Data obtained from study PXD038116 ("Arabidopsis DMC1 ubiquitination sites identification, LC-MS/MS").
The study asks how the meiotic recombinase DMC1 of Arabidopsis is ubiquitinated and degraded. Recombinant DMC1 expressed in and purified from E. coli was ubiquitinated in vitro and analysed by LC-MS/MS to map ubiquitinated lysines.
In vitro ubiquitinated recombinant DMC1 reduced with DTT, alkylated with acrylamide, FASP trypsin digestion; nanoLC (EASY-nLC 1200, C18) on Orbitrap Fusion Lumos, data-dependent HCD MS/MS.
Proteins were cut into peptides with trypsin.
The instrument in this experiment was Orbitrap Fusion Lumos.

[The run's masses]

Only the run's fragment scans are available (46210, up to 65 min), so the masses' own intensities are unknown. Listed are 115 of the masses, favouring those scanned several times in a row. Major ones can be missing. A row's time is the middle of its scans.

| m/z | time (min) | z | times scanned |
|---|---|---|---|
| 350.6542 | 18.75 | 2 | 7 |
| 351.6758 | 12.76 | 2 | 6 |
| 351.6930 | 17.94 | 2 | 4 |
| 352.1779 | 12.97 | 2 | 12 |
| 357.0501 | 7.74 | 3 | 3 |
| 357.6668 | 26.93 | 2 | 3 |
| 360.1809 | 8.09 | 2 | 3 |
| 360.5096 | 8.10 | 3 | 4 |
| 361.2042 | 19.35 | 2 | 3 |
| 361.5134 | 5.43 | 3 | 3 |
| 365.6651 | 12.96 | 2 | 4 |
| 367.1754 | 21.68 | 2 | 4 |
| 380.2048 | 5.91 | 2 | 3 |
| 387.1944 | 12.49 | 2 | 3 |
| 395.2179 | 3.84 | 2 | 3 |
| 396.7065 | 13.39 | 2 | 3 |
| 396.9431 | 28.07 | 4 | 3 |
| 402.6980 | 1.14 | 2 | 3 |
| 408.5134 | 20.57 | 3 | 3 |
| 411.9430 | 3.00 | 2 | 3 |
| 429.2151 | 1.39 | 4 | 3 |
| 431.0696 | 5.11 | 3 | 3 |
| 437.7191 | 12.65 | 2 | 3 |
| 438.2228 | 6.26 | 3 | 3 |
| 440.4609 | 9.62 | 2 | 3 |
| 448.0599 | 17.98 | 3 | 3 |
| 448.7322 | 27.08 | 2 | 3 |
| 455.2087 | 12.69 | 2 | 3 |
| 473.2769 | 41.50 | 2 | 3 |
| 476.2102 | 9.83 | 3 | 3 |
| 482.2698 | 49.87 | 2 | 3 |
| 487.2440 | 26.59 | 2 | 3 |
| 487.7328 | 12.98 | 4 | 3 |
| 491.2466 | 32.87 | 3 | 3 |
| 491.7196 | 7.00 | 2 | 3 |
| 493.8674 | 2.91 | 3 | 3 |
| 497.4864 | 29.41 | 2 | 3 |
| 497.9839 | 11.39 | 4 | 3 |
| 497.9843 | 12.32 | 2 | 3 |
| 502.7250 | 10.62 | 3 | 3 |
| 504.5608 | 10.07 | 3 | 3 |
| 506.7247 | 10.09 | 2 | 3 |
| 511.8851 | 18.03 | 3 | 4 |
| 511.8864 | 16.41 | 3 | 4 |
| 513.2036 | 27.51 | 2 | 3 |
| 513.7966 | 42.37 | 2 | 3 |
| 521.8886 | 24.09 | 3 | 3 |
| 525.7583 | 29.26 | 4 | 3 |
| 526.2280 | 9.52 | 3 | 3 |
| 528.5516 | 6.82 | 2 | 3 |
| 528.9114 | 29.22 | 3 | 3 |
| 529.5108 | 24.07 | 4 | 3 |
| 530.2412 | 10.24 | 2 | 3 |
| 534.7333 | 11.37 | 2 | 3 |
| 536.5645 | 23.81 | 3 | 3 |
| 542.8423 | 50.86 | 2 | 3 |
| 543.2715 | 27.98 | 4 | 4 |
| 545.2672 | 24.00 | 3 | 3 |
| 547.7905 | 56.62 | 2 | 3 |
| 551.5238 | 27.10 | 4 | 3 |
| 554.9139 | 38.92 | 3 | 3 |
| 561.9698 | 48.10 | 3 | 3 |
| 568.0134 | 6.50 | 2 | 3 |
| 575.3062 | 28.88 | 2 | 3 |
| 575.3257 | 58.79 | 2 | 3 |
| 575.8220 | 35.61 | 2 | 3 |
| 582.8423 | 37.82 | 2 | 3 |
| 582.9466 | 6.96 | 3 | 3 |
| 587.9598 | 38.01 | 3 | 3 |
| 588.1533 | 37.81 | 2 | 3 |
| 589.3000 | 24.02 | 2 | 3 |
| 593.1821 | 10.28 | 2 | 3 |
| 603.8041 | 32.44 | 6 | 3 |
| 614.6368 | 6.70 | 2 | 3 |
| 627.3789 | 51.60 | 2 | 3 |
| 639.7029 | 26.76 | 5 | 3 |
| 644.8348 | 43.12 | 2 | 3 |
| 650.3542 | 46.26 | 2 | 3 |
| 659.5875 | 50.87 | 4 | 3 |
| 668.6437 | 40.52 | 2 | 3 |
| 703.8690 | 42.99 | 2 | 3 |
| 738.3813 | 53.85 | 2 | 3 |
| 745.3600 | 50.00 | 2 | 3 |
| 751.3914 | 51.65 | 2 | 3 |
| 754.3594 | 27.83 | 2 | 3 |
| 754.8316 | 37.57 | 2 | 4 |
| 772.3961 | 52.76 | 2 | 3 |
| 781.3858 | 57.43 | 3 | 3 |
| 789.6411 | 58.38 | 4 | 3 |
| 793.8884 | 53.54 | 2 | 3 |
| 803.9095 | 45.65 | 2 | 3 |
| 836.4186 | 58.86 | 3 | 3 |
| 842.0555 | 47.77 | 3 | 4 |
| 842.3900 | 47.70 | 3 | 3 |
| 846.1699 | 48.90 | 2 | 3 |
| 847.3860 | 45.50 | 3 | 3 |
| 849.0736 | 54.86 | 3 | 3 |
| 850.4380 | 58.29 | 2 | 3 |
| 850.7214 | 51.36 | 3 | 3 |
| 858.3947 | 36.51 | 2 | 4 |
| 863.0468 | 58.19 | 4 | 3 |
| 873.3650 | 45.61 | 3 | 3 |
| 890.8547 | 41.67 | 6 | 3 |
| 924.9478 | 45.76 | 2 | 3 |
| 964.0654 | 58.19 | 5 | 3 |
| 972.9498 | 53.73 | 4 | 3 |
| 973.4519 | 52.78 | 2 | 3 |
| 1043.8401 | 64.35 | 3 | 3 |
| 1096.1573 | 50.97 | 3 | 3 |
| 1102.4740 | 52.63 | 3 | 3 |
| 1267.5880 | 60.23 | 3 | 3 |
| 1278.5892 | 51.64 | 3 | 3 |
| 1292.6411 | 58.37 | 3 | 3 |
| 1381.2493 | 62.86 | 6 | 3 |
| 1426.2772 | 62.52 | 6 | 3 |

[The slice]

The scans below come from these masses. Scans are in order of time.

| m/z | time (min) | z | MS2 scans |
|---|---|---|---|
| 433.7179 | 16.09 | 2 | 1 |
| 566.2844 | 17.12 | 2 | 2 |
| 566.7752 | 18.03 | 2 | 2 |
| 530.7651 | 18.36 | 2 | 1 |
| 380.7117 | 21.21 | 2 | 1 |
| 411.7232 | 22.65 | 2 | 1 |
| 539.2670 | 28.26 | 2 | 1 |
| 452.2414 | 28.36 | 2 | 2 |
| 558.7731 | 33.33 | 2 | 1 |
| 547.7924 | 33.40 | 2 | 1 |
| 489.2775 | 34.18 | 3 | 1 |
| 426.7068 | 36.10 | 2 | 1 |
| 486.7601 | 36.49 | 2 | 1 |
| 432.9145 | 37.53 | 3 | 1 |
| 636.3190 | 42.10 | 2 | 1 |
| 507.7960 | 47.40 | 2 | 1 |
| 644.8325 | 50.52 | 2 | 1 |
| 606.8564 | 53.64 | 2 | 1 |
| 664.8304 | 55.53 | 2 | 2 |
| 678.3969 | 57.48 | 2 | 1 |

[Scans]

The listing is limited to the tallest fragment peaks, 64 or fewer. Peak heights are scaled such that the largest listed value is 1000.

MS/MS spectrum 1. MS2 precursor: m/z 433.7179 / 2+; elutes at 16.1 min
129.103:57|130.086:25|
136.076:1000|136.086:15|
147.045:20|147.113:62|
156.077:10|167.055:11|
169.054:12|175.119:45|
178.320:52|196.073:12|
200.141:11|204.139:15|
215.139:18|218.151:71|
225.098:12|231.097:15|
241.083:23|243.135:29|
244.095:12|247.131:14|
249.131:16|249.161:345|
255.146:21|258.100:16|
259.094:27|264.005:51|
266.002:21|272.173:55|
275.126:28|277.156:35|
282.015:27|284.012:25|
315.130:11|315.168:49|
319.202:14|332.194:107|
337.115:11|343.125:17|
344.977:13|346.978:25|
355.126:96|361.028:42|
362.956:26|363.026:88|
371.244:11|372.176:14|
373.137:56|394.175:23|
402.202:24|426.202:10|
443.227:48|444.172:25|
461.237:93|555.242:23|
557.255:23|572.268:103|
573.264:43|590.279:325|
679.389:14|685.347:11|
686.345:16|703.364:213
Labelled peaks:
147.113  y1 +K
218.151  y2 +A
332.194  y3 +N
461.237  y4 +E
590.279  y5 +E
703.364  y6 +L
277.156  b2 +YL
129.103  y1-H2O
130.086  y1-NH3
200.141  y2-H2O
315.168  y3-NH3
443.227  y4-H2O
572.268  y5-H2O
685.347  y6-H2O
686.345  y6-NH3
249.161  a2
215.139  internal LE-CO
231.097  internal EE-CO
241.083  internal EE-H2O
243.135  internal LE
244.095  internal EN
259.094  internal EE
315.130  internal ENA
355.126  internal EEN-H2O
372.176  internal LEE
373.137  internal EEN
444.172  internal EENA
136.076  Imm-Y
Shortlist:
1) YLEENAK, 99%

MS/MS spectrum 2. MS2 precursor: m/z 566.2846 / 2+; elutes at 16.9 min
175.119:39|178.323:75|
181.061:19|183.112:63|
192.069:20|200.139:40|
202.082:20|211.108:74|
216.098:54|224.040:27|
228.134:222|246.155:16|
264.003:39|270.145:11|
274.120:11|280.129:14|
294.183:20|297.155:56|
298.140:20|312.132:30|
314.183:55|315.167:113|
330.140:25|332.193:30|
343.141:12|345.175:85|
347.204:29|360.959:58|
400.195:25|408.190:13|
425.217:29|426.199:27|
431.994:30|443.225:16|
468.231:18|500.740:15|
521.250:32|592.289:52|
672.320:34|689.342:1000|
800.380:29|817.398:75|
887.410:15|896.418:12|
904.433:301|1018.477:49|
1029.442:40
Labelled peaks:
175.119  y1 +R
246.155  y2 +A
347.204  y3 +T
521.250  y4 +C[Propionamide]
592.289  y5 +A
689.342  y6 +P
345.175  y6^2+
817.398  y7 +Q
904.433  y8 +S
1018.477  y9 +N
228.134  b2 +LN
315.167  b3 +S
443.225  b4 +Q
672.320  y6-NH3
800.380  y7-NH3
400.195  y7-H2O^2+
887.410  y8-NH3
500.740  y9-H2O^2+
211.108  b2-NH3
297.155  b3-H2O
298.140  b3-NH3
425.217  b4-H2O
426.199  b4-NH3
200.139  a2
202.082  internal NS
216.098  internal SQ
312.132  internal NSQ-H2O
330.140  internal NSQ
Shortlist:
1) LNSQPAC[Propionamide]TAR, 99%

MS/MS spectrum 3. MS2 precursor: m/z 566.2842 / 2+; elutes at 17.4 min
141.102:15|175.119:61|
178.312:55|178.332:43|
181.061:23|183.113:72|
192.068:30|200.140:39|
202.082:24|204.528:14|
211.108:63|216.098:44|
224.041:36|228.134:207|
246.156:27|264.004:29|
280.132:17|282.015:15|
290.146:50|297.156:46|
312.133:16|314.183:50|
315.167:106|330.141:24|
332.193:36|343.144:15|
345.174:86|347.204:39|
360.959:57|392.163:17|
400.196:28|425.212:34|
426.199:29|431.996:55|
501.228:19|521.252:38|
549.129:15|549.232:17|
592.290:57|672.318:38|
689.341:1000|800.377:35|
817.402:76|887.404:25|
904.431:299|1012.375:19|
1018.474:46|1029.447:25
Same precursor as scan 2. Shared peaks include scan 2's y3, y4, y5, y6, y6^2+, y7, y8 and y9.
Labelled peaks:
175.119  y1 +R
246.156  y2 +A
347.204  y3 +T
521.252  y4 +C[Propionamide]
592.290  y5 +A
689.341  y6 +P
345.174  y6^2+
817.402  y7 +Q
904.431  y8 +S
1018.474  y9 +N
228.134  b2 +LN
315.167  b3 +S
672.318  y6-NH3
800.377  y7-NH3
400.196  y7-H2O^2+
887.404  y8-NH3
501.228  y9-NH3^2+
211.108  b2-NH3
297.156  b3-H2O
425.212  b4-H2O
426.199  b4-NH3
200.140  a2
202.082  internal NS
216.098  internal SQ
312.133  internal NSQ-H2O
330.141  internal NSQ
343.144  internal PAC[Propionamide]
Shortlist:
1) LNSQPAC[Propionamide]TAR, 99%

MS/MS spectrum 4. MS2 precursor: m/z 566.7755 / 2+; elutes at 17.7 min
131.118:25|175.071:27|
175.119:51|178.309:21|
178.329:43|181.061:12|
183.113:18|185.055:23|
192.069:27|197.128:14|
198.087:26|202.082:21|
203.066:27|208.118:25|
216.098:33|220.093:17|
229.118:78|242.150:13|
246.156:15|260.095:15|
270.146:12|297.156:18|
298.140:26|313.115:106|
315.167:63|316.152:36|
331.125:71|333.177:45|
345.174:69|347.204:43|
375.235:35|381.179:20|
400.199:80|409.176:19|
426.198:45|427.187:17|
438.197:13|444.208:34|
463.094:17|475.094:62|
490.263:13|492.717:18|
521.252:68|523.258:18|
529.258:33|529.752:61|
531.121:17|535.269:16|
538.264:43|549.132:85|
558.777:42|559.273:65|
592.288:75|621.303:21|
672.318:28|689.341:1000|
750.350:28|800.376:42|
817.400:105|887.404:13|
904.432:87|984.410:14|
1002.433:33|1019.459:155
Against scan 2, this peptide measures about 0.98 Da heavier. Shared peaks include that scan's y2, y3, y4, y5, y6, y6^2+, y7 and y8. Moved by the same mass: that scan's b2 to 229.118, b3 to 316.152, b4 to 444.208, y9 to 1019.459.
Labelled peaks:
175.119  y1 +R
246.156  y2 +A
347.204  y3 +T
521.252  y4 +C[Propionamide]
592.288  y5 +A
689.341  y6 +P
345.174  y6^2+
817.400  y7 +Q
904.432  y8 +S
1019.459  y9 +N[Deamidated]
229.118  b2 +LN[Deamidated]
316.152  b3 +S
444.208  b4 +Q
887.404  b8
672.318  y6-NH3
800.376  y7-NH3
400.199  y7-H2O^2+
1002.433  y9-NH3
298.140  b3-H2O
426.198  b4-H2O
427.187  b4-NH3
523.258  b5-H2O
175.071  internal N[Deamidated]S-CO
185.055  internal N[Deamidated]S-H2O
198.087  internal SQ-H2O
203.066  internal N[Deamidated]S
216.098  internal SQ
297.156  internal QPA
313.115  internal N[Deamidated]SQ-H2O
331.125  internal N[Deamidated]SQ
Shortlist:
1) LN[Deamidated]SQPAC[Propionamide]TAR, 99%

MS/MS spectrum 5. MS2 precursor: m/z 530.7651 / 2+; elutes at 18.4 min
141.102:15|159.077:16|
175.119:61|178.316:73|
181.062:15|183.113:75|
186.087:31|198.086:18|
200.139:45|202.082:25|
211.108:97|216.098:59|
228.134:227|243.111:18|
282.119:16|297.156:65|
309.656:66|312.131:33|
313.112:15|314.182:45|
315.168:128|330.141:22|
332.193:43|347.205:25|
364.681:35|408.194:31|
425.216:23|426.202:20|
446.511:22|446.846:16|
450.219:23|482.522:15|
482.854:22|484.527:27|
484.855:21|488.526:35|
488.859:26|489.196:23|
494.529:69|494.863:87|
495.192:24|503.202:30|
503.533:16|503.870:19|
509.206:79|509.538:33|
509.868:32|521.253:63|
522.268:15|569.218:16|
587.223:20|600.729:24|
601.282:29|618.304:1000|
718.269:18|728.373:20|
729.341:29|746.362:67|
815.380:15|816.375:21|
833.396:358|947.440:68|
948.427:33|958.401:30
Against scan 3, this peptide measures about 71.04 Da lighter. Recurring here: that scan's b2, b3, y1 and y3. Moved by the same mass, divided by the ion's charge: scan 3's y4 to 450.219, y5 to 521.253, y6 to 618.304, y6^2+ to 309.656, y7 to 746.362.
Labelled peaks:
175.119  y1 +R
347.205  y3 +TA
450.219  y4 +C
521.253  y5 +A
618.304  y6 +P
309.656  y6^2+
746.362  y7 +Q
833.396  y8 +S
947.440  y9 +N
228.134  b2 +LN
315.168  b3 +S
815.380  b8
601.282  y6-NH3
729.341  y7-NH3
364.681  y7-H2O^2+
816.375  y8-NH3
408.194  y8-H2O^2+
211.108  b2-NH3
297.156  b3-H2O
425.216  b4-H2O
426.202  b4-NH3
522.268  b5-H2O
200.139  a2
198.086  internal SQ-H2O
202.082  internal NS
216.098  internal SQ
312.131  internal NSQ-H2O
330.141  internal NSQ
Shortlist:
1) LNSQPACTAR, 99%

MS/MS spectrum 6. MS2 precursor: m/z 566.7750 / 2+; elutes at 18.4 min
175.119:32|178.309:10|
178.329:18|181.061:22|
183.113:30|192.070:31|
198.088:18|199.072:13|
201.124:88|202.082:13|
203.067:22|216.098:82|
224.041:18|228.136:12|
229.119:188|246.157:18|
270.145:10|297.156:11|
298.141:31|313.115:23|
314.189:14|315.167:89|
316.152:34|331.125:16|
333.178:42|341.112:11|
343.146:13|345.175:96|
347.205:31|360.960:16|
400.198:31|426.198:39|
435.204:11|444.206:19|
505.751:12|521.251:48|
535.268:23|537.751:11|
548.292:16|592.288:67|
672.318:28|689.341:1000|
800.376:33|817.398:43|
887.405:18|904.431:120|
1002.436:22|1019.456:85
Same precursor as scan 4. The peaks in common include that scan's y3, y4, y5, y6, y6^2+, y7, y8 and y9.
Labelled peaks:
175.119  y1 +R
246.157  y2 +A
347.205  y3 +T
521.251  y4 +C[Propionamide]
592.288  y5 +A
689.341  y6 +P
345.175  y6^2+
817.398  y7 +Q
904.431  y8 +S
1019.456  y9 +N[Deamidated]
229.119  b2 +LN[Deamidated]
316.152  b3 +S
444.206  b4 +Q
887.405  b8
672.318  y6-NH3
800.376  y7-NH3
400.198  y7-H2O^2+
1002.436  y9-NH3
298.141  b3-H2O
426.198  b4-H2O
201.124  a2
198.088  internal SQ-H2O
203.067  internal N[Deamidated]S
216.098  internal SQ
297.156  internal QPA
313.115  internal N[Deamidated]SQ-H2O
331.125  internal N[Deamidated]SQ
343.146  internal PAC[Propionamide]
Shortlist:
1) LN[Deamidated]SQPAC[Propionamide]TAR, 99%

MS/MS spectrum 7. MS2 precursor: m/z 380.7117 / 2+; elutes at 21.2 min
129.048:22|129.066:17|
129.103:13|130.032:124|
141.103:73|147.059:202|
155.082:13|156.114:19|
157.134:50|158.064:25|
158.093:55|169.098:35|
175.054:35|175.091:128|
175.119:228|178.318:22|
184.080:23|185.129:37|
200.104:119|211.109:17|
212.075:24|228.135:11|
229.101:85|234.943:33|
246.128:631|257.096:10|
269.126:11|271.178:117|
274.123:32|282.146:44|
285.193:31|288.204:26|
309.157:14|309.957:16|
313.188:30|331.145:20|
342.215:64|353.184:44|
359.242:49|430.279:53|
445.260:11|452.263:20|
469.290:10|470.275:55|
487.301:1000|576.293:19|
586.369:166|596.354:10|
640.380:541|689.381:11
Labelled peaks:
175.119  y1 +R
288.204  y2 +L
359.242  y3 +A
430.279  y4 +A
487.301  y5 +G
586.369  y6 +V
274.123  b2 +C[Propionamide]V
331.145  b3 +G
158.093  y1-NH3
271.178  y2-NH3
342.215  y3-NH3
470.275  y5-NH3
147.059  a1
246.128  a2
129.066  internal GA
157.134  internal AL-CO
185.129  internal AL
200.104  internal GAA
228.135  internal VGA
313.188  internal GAAL
Shortlist:
1) C[Propionamide]VGAALR, 99%

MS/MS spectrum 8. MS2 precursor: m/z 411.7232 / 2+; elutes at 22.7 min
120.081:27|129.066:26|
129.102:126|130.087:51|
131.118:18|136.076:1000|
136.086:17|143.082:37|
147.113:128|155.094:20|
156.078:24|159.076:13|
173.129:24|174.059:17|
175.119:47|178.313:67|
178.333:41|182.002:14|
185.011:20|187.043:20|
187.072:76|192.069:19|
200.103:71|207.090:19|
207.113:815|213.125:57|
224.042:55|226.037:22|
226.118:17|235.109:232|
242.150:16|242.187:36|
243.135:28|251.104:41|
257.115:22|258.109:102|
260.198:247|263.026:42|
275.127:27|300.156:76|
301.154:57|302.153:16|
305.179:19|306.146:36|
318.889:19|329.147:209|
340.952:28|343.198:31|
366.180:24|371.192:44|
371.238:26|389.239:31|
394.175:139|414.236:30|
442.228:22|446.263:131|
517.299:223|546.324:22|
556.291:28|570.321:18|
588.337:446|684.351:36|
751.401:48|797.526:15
Labelled peaks:
147.113  y1 +K
260.198  y2 +L
389.239  y3 +E
446.263  y4 +G
517.299  y5 +A
588.337  y6 +A
751.401  y7 +Y
235.109  b2 +AY
306.146  b3 +A
129.102  y1-H2O
130.087  y1-NH3
242.187  y2-H2O
570.321  y6-H2O
207.113  a2
129.066  internal AG
143.082  internal AA
159.076  internal GE-CO
187.072  internal GE
200.103  internal AAG
243.135  internal EL
258.109  internal AGE
300.156  internal GEL
329.147  internal AAGE
371.192  internal AGEL
136.076  Imm-Y
Shortlist:
1) AYAAGELK, 99%

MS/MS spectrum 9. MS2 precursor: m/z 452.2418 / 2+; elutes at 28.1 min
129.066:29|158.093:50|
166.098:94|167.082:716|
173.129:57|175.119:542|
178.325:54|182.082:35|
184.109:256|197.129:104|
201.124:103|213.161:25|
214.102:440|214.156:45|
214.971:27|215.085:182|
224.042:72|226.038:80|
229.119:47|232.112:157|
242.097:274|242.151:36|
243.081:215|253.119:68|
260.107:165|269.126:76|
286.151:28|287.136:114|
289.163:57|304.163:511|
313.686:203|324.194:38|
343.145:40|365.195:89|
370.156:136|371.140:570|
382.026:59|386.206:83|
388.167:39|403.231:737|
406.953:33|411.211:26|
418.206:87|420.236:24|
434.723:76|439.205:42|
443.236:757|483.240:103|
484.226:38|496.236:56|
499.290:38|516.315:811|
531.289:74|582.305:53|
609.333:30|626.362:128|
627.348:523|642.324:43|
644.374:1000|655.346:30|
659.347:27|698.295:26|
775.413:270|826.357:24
Labelled peaks:
175.119  y1 +R
304.163  y2 +E
403.231  y3 +V
516.315  y4 +L
644.374  y5 +Q
775.413  y6 +M
260.107  b2 +QM
388.167  b3 +Q
158.093  y1-NH3
286.151  y2-H2O
287.136  y2-NH3
386.206  y3-NH3
499.290  y4-NH3
626.362  y5-H2O
627.348  y5-NH3
313.686  y5-H2O^2+
242.097  b2-H2O
243.081  b2-NH3
370.156  b3-H2O
371.140  b3-NH3
483.240  b4-H2O
484.226  b4-NH3
582.305  b5-H2O
232.112  a2
443.236  parent-H2O^2+
201.124  internal VE-CO
213.161  internal LV
214.156  internal QL-CO
229.119  internal VE
242.151  internal QL
Shortlist:
1) QMQLVER, 99%

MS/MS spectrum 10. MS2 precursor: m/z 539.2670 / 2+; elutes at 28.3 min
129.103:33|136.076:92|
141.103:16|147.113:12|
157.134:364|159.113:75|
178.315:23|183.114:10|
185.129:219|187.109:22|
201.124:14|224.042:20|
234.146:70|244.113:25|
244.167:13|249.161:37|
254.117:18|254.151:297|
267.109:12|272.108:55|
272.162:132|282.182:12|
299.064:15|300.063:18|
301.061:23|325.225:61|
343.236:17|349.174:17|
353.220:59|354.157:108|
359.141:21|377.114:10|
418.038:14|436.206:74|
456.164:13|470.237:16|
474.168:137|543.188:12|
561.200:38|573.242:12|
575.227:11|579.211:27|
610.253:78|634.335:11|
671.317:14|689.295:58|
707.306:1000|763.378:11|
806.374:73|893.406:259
Labelled peaks:
147.113  y1 +K
234.146  y2 +S
349.174  y3 +D
436.206  y4 +S
610.253  y5 +C[Propionamide]
707.306  y6 +P
354.157  y6^2+
806.374  y7 +V
893.406  y8 +S
185.129  b2 +AL
272.162  b3 +S
129.103  y1-H2O
689.295  y6-H2O
254.151  b3-H2O
353.220  b4-H2O
157.134  a2
244.167  a3
159.113  internal SV-CO
183.114  internal LS-H2O
187.109  internal SV
201.124  internal LS
244.113  internal PC[Propionamide]-CO
272.108  internal PC[Propionamide]
359.141  internal PC[Propionamide]S
377.114  internal C[Propionamide]SD
474.168  internal PC[Propionamide]SD
561.200  internal PC[Propionamide]SDS
Shortlist:
1) ALSVPC[Propionamide]SDSK, 99%

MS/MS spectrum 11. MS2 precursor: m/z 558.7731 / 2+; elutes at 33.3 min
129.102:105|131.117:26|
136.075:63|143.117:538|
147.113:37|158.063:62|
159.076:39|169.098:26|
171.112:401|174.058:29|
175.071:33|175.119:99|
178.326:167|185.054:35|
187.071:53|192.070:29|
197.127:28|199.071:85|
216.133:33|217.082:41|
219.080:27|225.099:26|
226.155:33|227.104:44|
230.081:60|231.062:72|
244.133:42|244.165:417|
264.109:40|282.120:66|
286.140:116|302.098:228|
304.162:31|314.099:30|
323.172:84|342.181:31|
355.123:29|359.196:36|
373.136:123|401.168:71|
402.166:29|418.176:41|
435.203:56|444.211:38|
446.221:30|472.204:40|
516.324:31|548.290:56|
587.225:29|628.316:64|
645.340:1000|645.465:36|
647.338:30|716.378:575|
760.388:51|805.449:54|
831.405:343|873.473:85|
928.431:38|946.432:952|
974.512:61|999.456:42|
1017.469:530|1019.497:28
Labelled peaks:
175.119  y1 +R
304.162  y2 +E
435.203  y3 +M
548.290  y4 +L
645.340  y5 +P
323.172  y5^2+
716.378  y6 +A
831.405  y7 +D
946.432  y8 +D
1017.469  y9 +A
171.112  b2 +VA
286.140  b3 +D
401.168  b4 +D
472.204  b5 +A
418.176  y3-NH3
628.316  y5-NH3
999.456  y9-H2O
143.117  a2
444.211  a5
159.076  internal AD-CO
169.098  internal AP
187.071  internal AD
231.062  internal DD
302.098  internal ADD
373.136  internal ADDA
Shortlist:
1) VADDAPLMER, 99%

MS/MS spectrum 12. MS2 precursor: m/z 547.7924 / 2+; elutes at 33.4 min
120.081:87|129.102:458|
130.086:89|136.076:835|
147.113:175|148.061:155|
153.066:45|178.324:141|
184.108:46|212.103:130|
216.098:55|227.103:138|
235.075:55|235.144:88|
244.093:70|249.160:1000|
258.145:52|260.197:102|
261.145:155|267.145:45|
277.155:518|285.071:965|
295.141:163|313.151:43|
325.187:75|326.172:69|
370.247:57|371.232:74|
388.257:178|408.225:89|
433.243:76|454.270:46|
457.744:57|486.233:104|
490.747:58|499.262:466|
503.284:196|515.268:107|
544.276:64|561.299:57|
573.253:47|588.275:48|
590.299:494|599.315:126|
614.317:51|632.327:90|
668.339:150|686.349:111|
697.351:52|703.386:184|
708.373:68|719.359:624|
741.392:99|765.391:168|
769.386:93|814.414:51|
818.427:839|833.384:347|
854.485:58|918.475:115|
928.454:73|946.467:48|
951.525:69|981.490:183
Labelled peaks:
147.113  y1 +K
260.197  y2 +L
388.257  y3 +Q
503.284  y4 +N[Deamidated]
632.327  y5 +E
719.359  y6 +S
818.427  y7 +V
981.490  y8 +Y
277.155  b2 +LY
129.102  y1-H2O
130.086  y1-NH3
370.247  y3-H2O
371.232  y3-NH3
614.317  y5-H2O
249.160  a2
216.098  internal N[Deamidated]Q-CO
244.093  internal N[Deamidated]Q
136.076  Imm-Y
Shortlist:
1) LYVSEN[Deamidated]QLK, 99%

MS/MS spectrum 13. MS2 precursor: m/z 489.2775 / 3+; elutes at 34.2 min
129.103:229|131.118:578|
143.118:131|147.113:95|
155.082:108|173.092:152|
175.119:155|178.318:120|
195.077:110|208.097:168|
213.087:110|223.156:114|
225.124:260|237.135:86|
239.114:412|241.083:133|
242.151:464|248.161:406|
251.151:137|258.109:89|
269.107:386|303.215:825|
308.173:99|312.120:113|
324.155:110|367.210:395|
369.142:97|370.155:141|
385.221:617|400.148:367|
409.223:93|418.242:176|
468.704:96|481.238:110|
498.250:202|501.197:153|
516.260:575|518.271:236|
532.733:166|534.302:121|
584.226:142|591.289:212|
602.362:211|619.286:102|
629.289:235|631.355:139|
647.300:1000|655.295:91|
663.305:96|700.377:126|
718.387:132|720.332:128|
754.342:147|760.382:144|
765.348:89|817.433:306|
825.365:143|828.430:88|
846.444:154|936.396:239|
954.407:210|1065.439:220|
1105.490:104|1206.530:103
Labelled peaks:
175.119  y1 +R
303.215  y2 +K
418.242  y3 +D
602.362  y5 +IA
534.302  y9^2+
518.271  b5-H2O
631.355  b6-H2O
718.387  b7-H2O
846.444  b8-H2O
Shortlist:
1) EGLVHISQIADKR, 98%

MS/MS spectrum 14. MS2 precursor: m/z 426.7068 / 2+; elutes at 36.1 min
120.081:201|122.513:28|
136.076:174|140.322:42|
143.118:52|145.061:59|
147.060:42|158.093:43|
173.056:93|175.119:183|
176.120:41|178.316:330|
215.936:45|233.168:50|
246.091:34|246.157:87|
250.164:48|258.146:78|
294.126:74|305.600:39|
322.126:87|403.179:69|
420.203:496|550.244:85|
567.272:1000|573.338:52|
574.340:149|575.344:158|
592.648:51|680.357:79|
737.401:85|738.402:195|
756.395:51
Labelled peaks:
175.119  y1 +R
246.157  y2 +A
420.203  y3 +C[Propionamide]
567.272  y4 +F
680.357  y5 +L
173.056  b2 +DG
158.093  y1-NH3
403.179  y3-NH3
550.244  y4-NH3
145.061  a2
258.146  a3
246.091  internal C[Propionamide]A
294.126  internal FC[Propionamide]-CO
322.126  internal FC[Propionamide]
120.081  Imm-F
Shortlist:
1) DGLFC[Propionamide]AR, 99%

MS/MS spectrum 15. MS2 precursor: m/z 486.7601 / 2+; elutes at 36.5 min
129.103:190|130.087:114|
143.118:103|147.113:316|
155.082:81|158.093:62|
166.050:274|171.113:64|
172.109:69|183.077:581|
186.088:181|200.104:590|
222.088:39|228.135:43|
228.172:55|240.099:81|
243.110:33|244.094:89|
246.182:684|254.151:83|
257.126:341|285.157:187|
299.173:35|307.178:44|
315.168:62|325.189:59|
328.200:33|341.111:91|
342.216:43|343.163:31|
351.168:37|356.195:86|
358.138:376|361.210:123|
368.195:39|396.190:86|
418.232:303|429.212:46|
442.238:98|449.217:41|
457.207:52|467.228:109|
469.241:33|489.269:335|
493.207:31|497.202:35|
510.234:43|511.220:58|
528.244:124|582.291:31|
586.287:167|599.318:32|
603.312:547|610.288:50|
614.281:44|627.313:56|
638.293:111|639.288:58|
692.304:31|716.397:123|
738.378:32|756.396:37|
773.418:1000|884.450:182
Labelled peaks:
147.113  y1 +K
246.182  y2 +V
361.210  y3 +D
418.232  y4 +G
489.269  y5 +A
603.312  y6 +N
716.397  y7 +I
773.418  y8 +G
200.104  b2 +AQ
257.126  b3 +G
129.103  y1-H2O
130.087  y1-NH3
228.172  y2-H2O
586.287  y6-NH3
756.396  y8-NH3
884.450  y9-NH3
442.238  y9-H2O^2+
183.077  b2-NH3
240.099  b3-NH3
467.228  b5-NH3
172.109  a2
143.118  internal GI-CO
158.093  internal QG-CO
171.113  internal GI
186.088  internal QG
228.135  internal IN
243.110  internal NAG
244.094  internal AGD
285.157  internal GIN
299.173  internal QGI
343.163  internal AGDV
356.195  internal GINA
358.138  internal NAGD
Shortlist:
1) AQGINAGDVK, 99%

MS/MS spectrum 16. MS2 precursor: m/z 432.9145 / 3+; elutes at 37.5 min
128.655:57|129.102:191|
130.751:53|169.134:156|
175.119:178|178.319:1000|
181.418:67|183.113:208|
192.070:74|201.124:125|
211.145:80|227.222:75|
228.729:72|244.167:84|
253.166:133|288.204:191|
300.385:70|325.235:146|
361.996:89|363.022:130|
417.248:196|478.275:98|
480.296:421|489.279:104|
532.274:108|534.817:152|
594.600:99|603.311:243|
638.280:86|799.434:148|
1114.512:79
Labelled peaks:
175.119  y1 +R
288.204  y2 +L
417.248  y3 +E
532.274  y4 +D
603.311  y5 +A
799.434  y7 +PV
478.275  y8^2+ +R
534.817  y9^2+ +L
480.296  b4-H2O
201.124  a2
Shortlist:
1) EVLRPVADELR, 99%

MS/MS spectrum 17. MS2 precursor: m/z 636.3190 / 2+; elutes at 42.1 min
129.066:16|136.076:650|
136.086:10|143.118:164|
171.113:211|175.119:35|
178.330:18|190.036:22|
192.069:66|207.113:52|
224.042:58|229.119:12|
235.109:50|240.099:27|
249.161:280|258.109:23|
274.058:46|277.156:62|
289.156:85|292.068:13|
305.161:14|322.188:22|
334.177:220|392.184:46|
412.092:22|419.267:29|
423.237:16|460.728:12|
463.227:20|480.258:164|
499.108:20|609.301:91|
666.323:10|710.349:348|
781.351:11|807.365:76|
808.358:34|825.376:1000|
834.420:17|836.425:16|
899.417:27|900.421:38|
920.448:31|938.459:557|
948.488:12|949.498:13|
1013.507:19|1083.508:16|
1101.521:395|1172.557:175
Labelled peaks:
175.119  y1 +R
322.188  y2 +F
423.237  y3 +T
480.258  y4 +G
609.301  y5 +E
710.349  y6 +T
825.376  y7 +D
938.459  y8 +I
1101.521  y9 +Y
1172.557  y10 +A
171.113  b2 +VA
334.177  b3 +Y
305.161  y2-NH3
463.227  y4-NH3
807.365  y7-H2O
920.448  y8-H2O
460.728  y8-H2O^2+
1083.508  y9-H2O
143.118  a2
207.113  internal AY-CO
229.119  internal ID
235.109  internal AY
249.161  internal YI-CO
277.156  internal YI
392.184  internal YID
136.076  Imm-Y
Shortlist:
1) VAYIDTEGTFR, 99%

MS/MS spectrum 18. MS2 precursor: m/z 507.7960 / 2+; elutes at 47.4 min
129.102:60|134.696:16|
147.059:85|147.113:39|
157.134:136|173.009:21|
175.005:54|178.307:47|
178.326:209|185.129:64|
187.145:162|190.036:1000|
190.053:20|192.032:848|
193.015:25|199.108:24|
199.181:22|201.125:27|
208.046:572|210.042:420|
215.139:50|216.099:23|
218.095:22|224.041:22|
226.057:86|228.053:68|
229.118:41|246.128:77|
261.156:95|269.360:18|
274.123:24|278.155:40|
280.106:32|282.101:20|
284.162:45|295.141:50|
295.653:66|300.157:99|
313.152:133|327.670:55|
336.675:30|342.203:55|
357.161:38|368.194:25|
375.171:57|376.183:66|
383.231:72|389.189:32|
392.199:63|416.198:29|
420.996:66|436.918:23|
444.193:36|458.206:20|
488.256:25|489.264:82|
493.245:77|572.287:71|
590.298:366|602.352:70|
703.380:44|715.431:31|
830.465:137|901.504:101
Labelled peaks:
147.113  y1 +K
261.156  y2 +N
376.183  y3 +D
489.264  y4 +L
602.352  y5 +L
715.431  y6 +L
830.465  y7 +D
901.504  y8 +A
185.129  b2 +LA
300.157  b3 +D
129.102  y1-H2O
157.134  a2
Shortlist:
1) LADLLLDNK, 90%

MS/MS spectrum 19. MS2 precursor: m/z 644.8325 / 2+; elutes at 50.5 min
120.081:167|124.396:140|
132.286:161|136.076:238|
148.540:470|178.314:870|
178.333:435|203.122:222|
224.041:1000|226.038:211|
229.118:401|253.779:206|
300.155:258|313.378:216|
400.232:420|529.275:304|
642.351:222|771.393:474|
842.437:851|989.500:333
Labelled peaks:
400.232  y3 +PQR
529.275  y4 +E
642.351  y5 +L
771.393  y6 +E
842.437  y7 +A
989.500  y8 +F
229.118  b2 +LD
300.155  b3 +A
120.081  Imm-F
Shortlist:
1) LDAFAELEPQR, 99%

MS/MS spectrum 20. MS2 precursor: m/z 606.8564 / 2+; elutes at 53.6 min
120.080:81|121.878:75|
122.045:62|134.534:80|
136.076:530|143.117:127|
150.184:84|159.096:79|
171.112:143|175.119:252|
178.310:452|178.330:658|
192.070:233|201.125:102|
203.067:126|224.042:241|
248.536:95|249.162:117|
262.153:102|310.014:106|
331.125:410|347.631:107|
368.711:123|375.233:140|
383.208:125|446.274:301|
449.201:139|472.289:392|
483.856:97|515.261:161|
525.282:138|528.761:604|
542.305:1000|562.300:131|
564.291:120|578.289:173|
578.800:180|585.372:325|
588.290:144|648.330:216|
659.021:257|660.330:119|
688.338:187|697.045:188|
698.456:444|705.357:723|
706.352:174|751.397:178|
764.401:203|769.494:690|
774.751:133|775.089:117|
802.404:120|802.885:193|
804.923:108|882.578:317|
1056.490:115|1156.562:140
Labelled peaks:
175.119  y1 +R
375.233  y3 +VT
472.289  y4 +P
585.372  y5 +L
698.456  y6 +L
769.494  y7 +A
882.578  y8 +L
203.067  b2 +SD
331.125  b3 +Q
Shortlist:
1) SDQLALLPVTR, 90%

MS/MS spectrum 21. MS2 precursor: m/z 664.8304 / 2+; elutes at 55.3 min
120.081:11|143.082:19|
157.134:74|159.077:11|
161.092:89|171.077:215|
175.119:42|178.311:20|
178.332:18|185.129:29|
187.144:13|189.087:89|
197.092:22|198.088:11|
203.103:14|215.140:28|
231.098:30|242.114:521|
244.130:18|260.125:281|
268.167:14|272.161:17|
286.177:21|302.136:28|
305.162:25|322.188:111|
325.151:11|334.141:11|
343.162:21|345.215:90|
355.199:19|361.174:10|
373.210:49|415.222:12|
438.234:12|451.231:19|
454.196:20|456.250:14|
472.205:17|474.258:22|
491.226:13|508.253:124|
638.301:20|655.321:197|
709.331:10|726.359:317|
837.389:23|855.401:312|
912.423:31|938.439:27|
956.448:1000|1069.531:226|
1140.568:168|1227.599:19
Labelled peaks:
175.119  y1 +R
322.188  y2 +F
451.231  y3 +E
508.253  y4 +G
655.321  y5 +F
726.359  y6 +A
855.401  y7 +E
956.448  y8 +T
1069.531  y9 +I
1140.568  y10 +A
1227.599  y11 +S
189.087  b2 +TS
260.125  b3 +A
373.210  b4 +I
474.258  b5 +T
305.162  y2-NH3
491.226  y4-NH3
638.301  y5-NH3
709.331  y6-NH3
837.389  y7-H2O
938.439  y8-H2O
171.077  b2-H2O
242.114  b3-H2O
355.199  b4-H2O
456.250  b5-H2O
161.092  a2
345.215  a4
157.134  internal AI-CO
159.077  internal SA
185.129  internal AI
187.144  internal IT-CO
203.103  internal TE-CO
215.140  internal IT
231.098  internal TE
268.167  internal AIT-H2O
272.161  internal SAI
286.177  internal AIT
302.136  internal TEA
334.141  internal FGE
415.222  internal AITE
120.081  Imm-F
Shortlist:
1) TSAITEAFGEFR, 99%

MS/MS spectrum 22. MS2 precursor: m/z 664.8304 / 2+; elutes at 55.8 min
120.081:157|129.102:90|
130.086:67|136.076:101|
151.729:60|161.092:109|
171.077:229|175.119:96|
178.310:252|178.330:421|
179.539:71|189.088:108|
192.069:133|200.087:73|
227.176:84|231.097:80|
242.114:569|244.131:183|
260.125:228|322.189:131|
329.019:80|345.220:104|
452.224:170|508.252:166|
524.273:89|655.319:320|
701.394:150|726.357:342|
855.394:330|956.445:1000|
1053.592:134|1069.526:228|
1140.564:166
The same precursor as scan 21. The peaks in common include scan 21's y2, y4, y5, y6, y7, y8, y9 and y10.
Labelled peaks:
175.119  y1 +R
322.189  y2 +F
508.252  y4 +GE
655.319  y5 +F
726.357  y6 +A
855.394  y7 +E
956.445  y8 +T
1069.526  y9 +I
1140.564  y10 +A
189.088  b2 +TS
260.125  b3 +A
171.077  b2-H2O
242.114  b3-H2O
161.092  a2
231.097  internal TE
120.081  Imm-F
Shortlist:
1) TSAITEAFGEFR, 99%

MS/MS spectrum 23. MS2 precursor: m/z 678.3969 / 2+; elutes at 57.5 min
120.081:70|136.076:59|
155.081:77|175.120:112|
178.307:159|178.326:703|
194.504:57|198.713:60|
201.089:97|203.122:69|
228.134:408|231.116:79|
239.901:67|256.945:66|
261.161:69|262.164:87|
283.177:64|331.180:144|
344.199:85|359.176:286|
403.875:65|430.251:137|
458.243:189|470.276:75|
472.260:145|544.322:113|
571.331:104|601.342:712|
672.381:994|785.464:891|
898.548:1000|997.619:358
Labelled peaks:
175.120  y1 +R
544.322  y5
601.342  y6 +G
672.381  y7 +A
785.464  y8 +I
898.548  y9 +L
997.619  y10 +V
228.134  b3 +AGV
359.176  b4 +M
458.243  b5 +V
571.331  b6 +L
470.276  y4-NH3
331.180  a4
430.251  a5
203.122  internal VM-CO
231.116  internal VM
344.199  internal MVL
Shortlist:
1) AGVMVLIAGGNVVR, 99%

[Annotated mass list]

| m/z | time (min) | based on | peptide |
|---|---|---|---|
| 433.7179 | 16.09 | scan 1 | YLEENAK |
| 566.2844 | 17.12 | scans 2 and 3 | LNSQPAC[Propionamide]TAR |
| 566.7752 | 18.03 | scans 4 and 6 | LN[Deamidated]SQPAC[Propionamide]TAR |
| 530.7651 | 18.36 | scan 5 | LNSQPACTAR |
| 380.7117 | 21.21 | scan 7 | C[Propionamide]VGAALR |
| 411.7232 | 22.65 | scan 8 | AYAAGELK |
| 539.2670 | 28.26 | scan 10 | ALSVPC[Propionamide]SDSK |
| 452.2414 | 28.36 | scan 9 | QMQLVER |
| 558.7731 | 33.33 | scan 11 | VADDAPLMER |
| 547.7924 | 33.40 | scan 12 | LYVSEN[Deamidated]QLK |
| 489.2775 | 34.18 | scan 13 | EGLVHISQIADKR |
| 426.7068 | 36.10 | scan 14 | DGLFC[Propionamide]AR |
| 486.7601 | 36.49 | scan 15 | AQGINAGDVK |
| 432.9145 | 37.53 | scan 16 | EVLRPVADELR |
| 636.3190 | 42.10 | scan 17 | VAYIDTEGTFR |
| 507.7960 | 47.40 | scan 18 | LADLLLDNK |
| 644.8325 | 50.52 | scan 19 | LDAFAELEPQR |
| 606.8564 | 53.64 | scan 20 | SDQLALLPVTR |
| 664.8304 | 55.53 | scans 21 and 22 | TSAITEAFGEFR |
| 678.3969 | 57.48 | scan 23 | AGVMVLIAGGNVVR |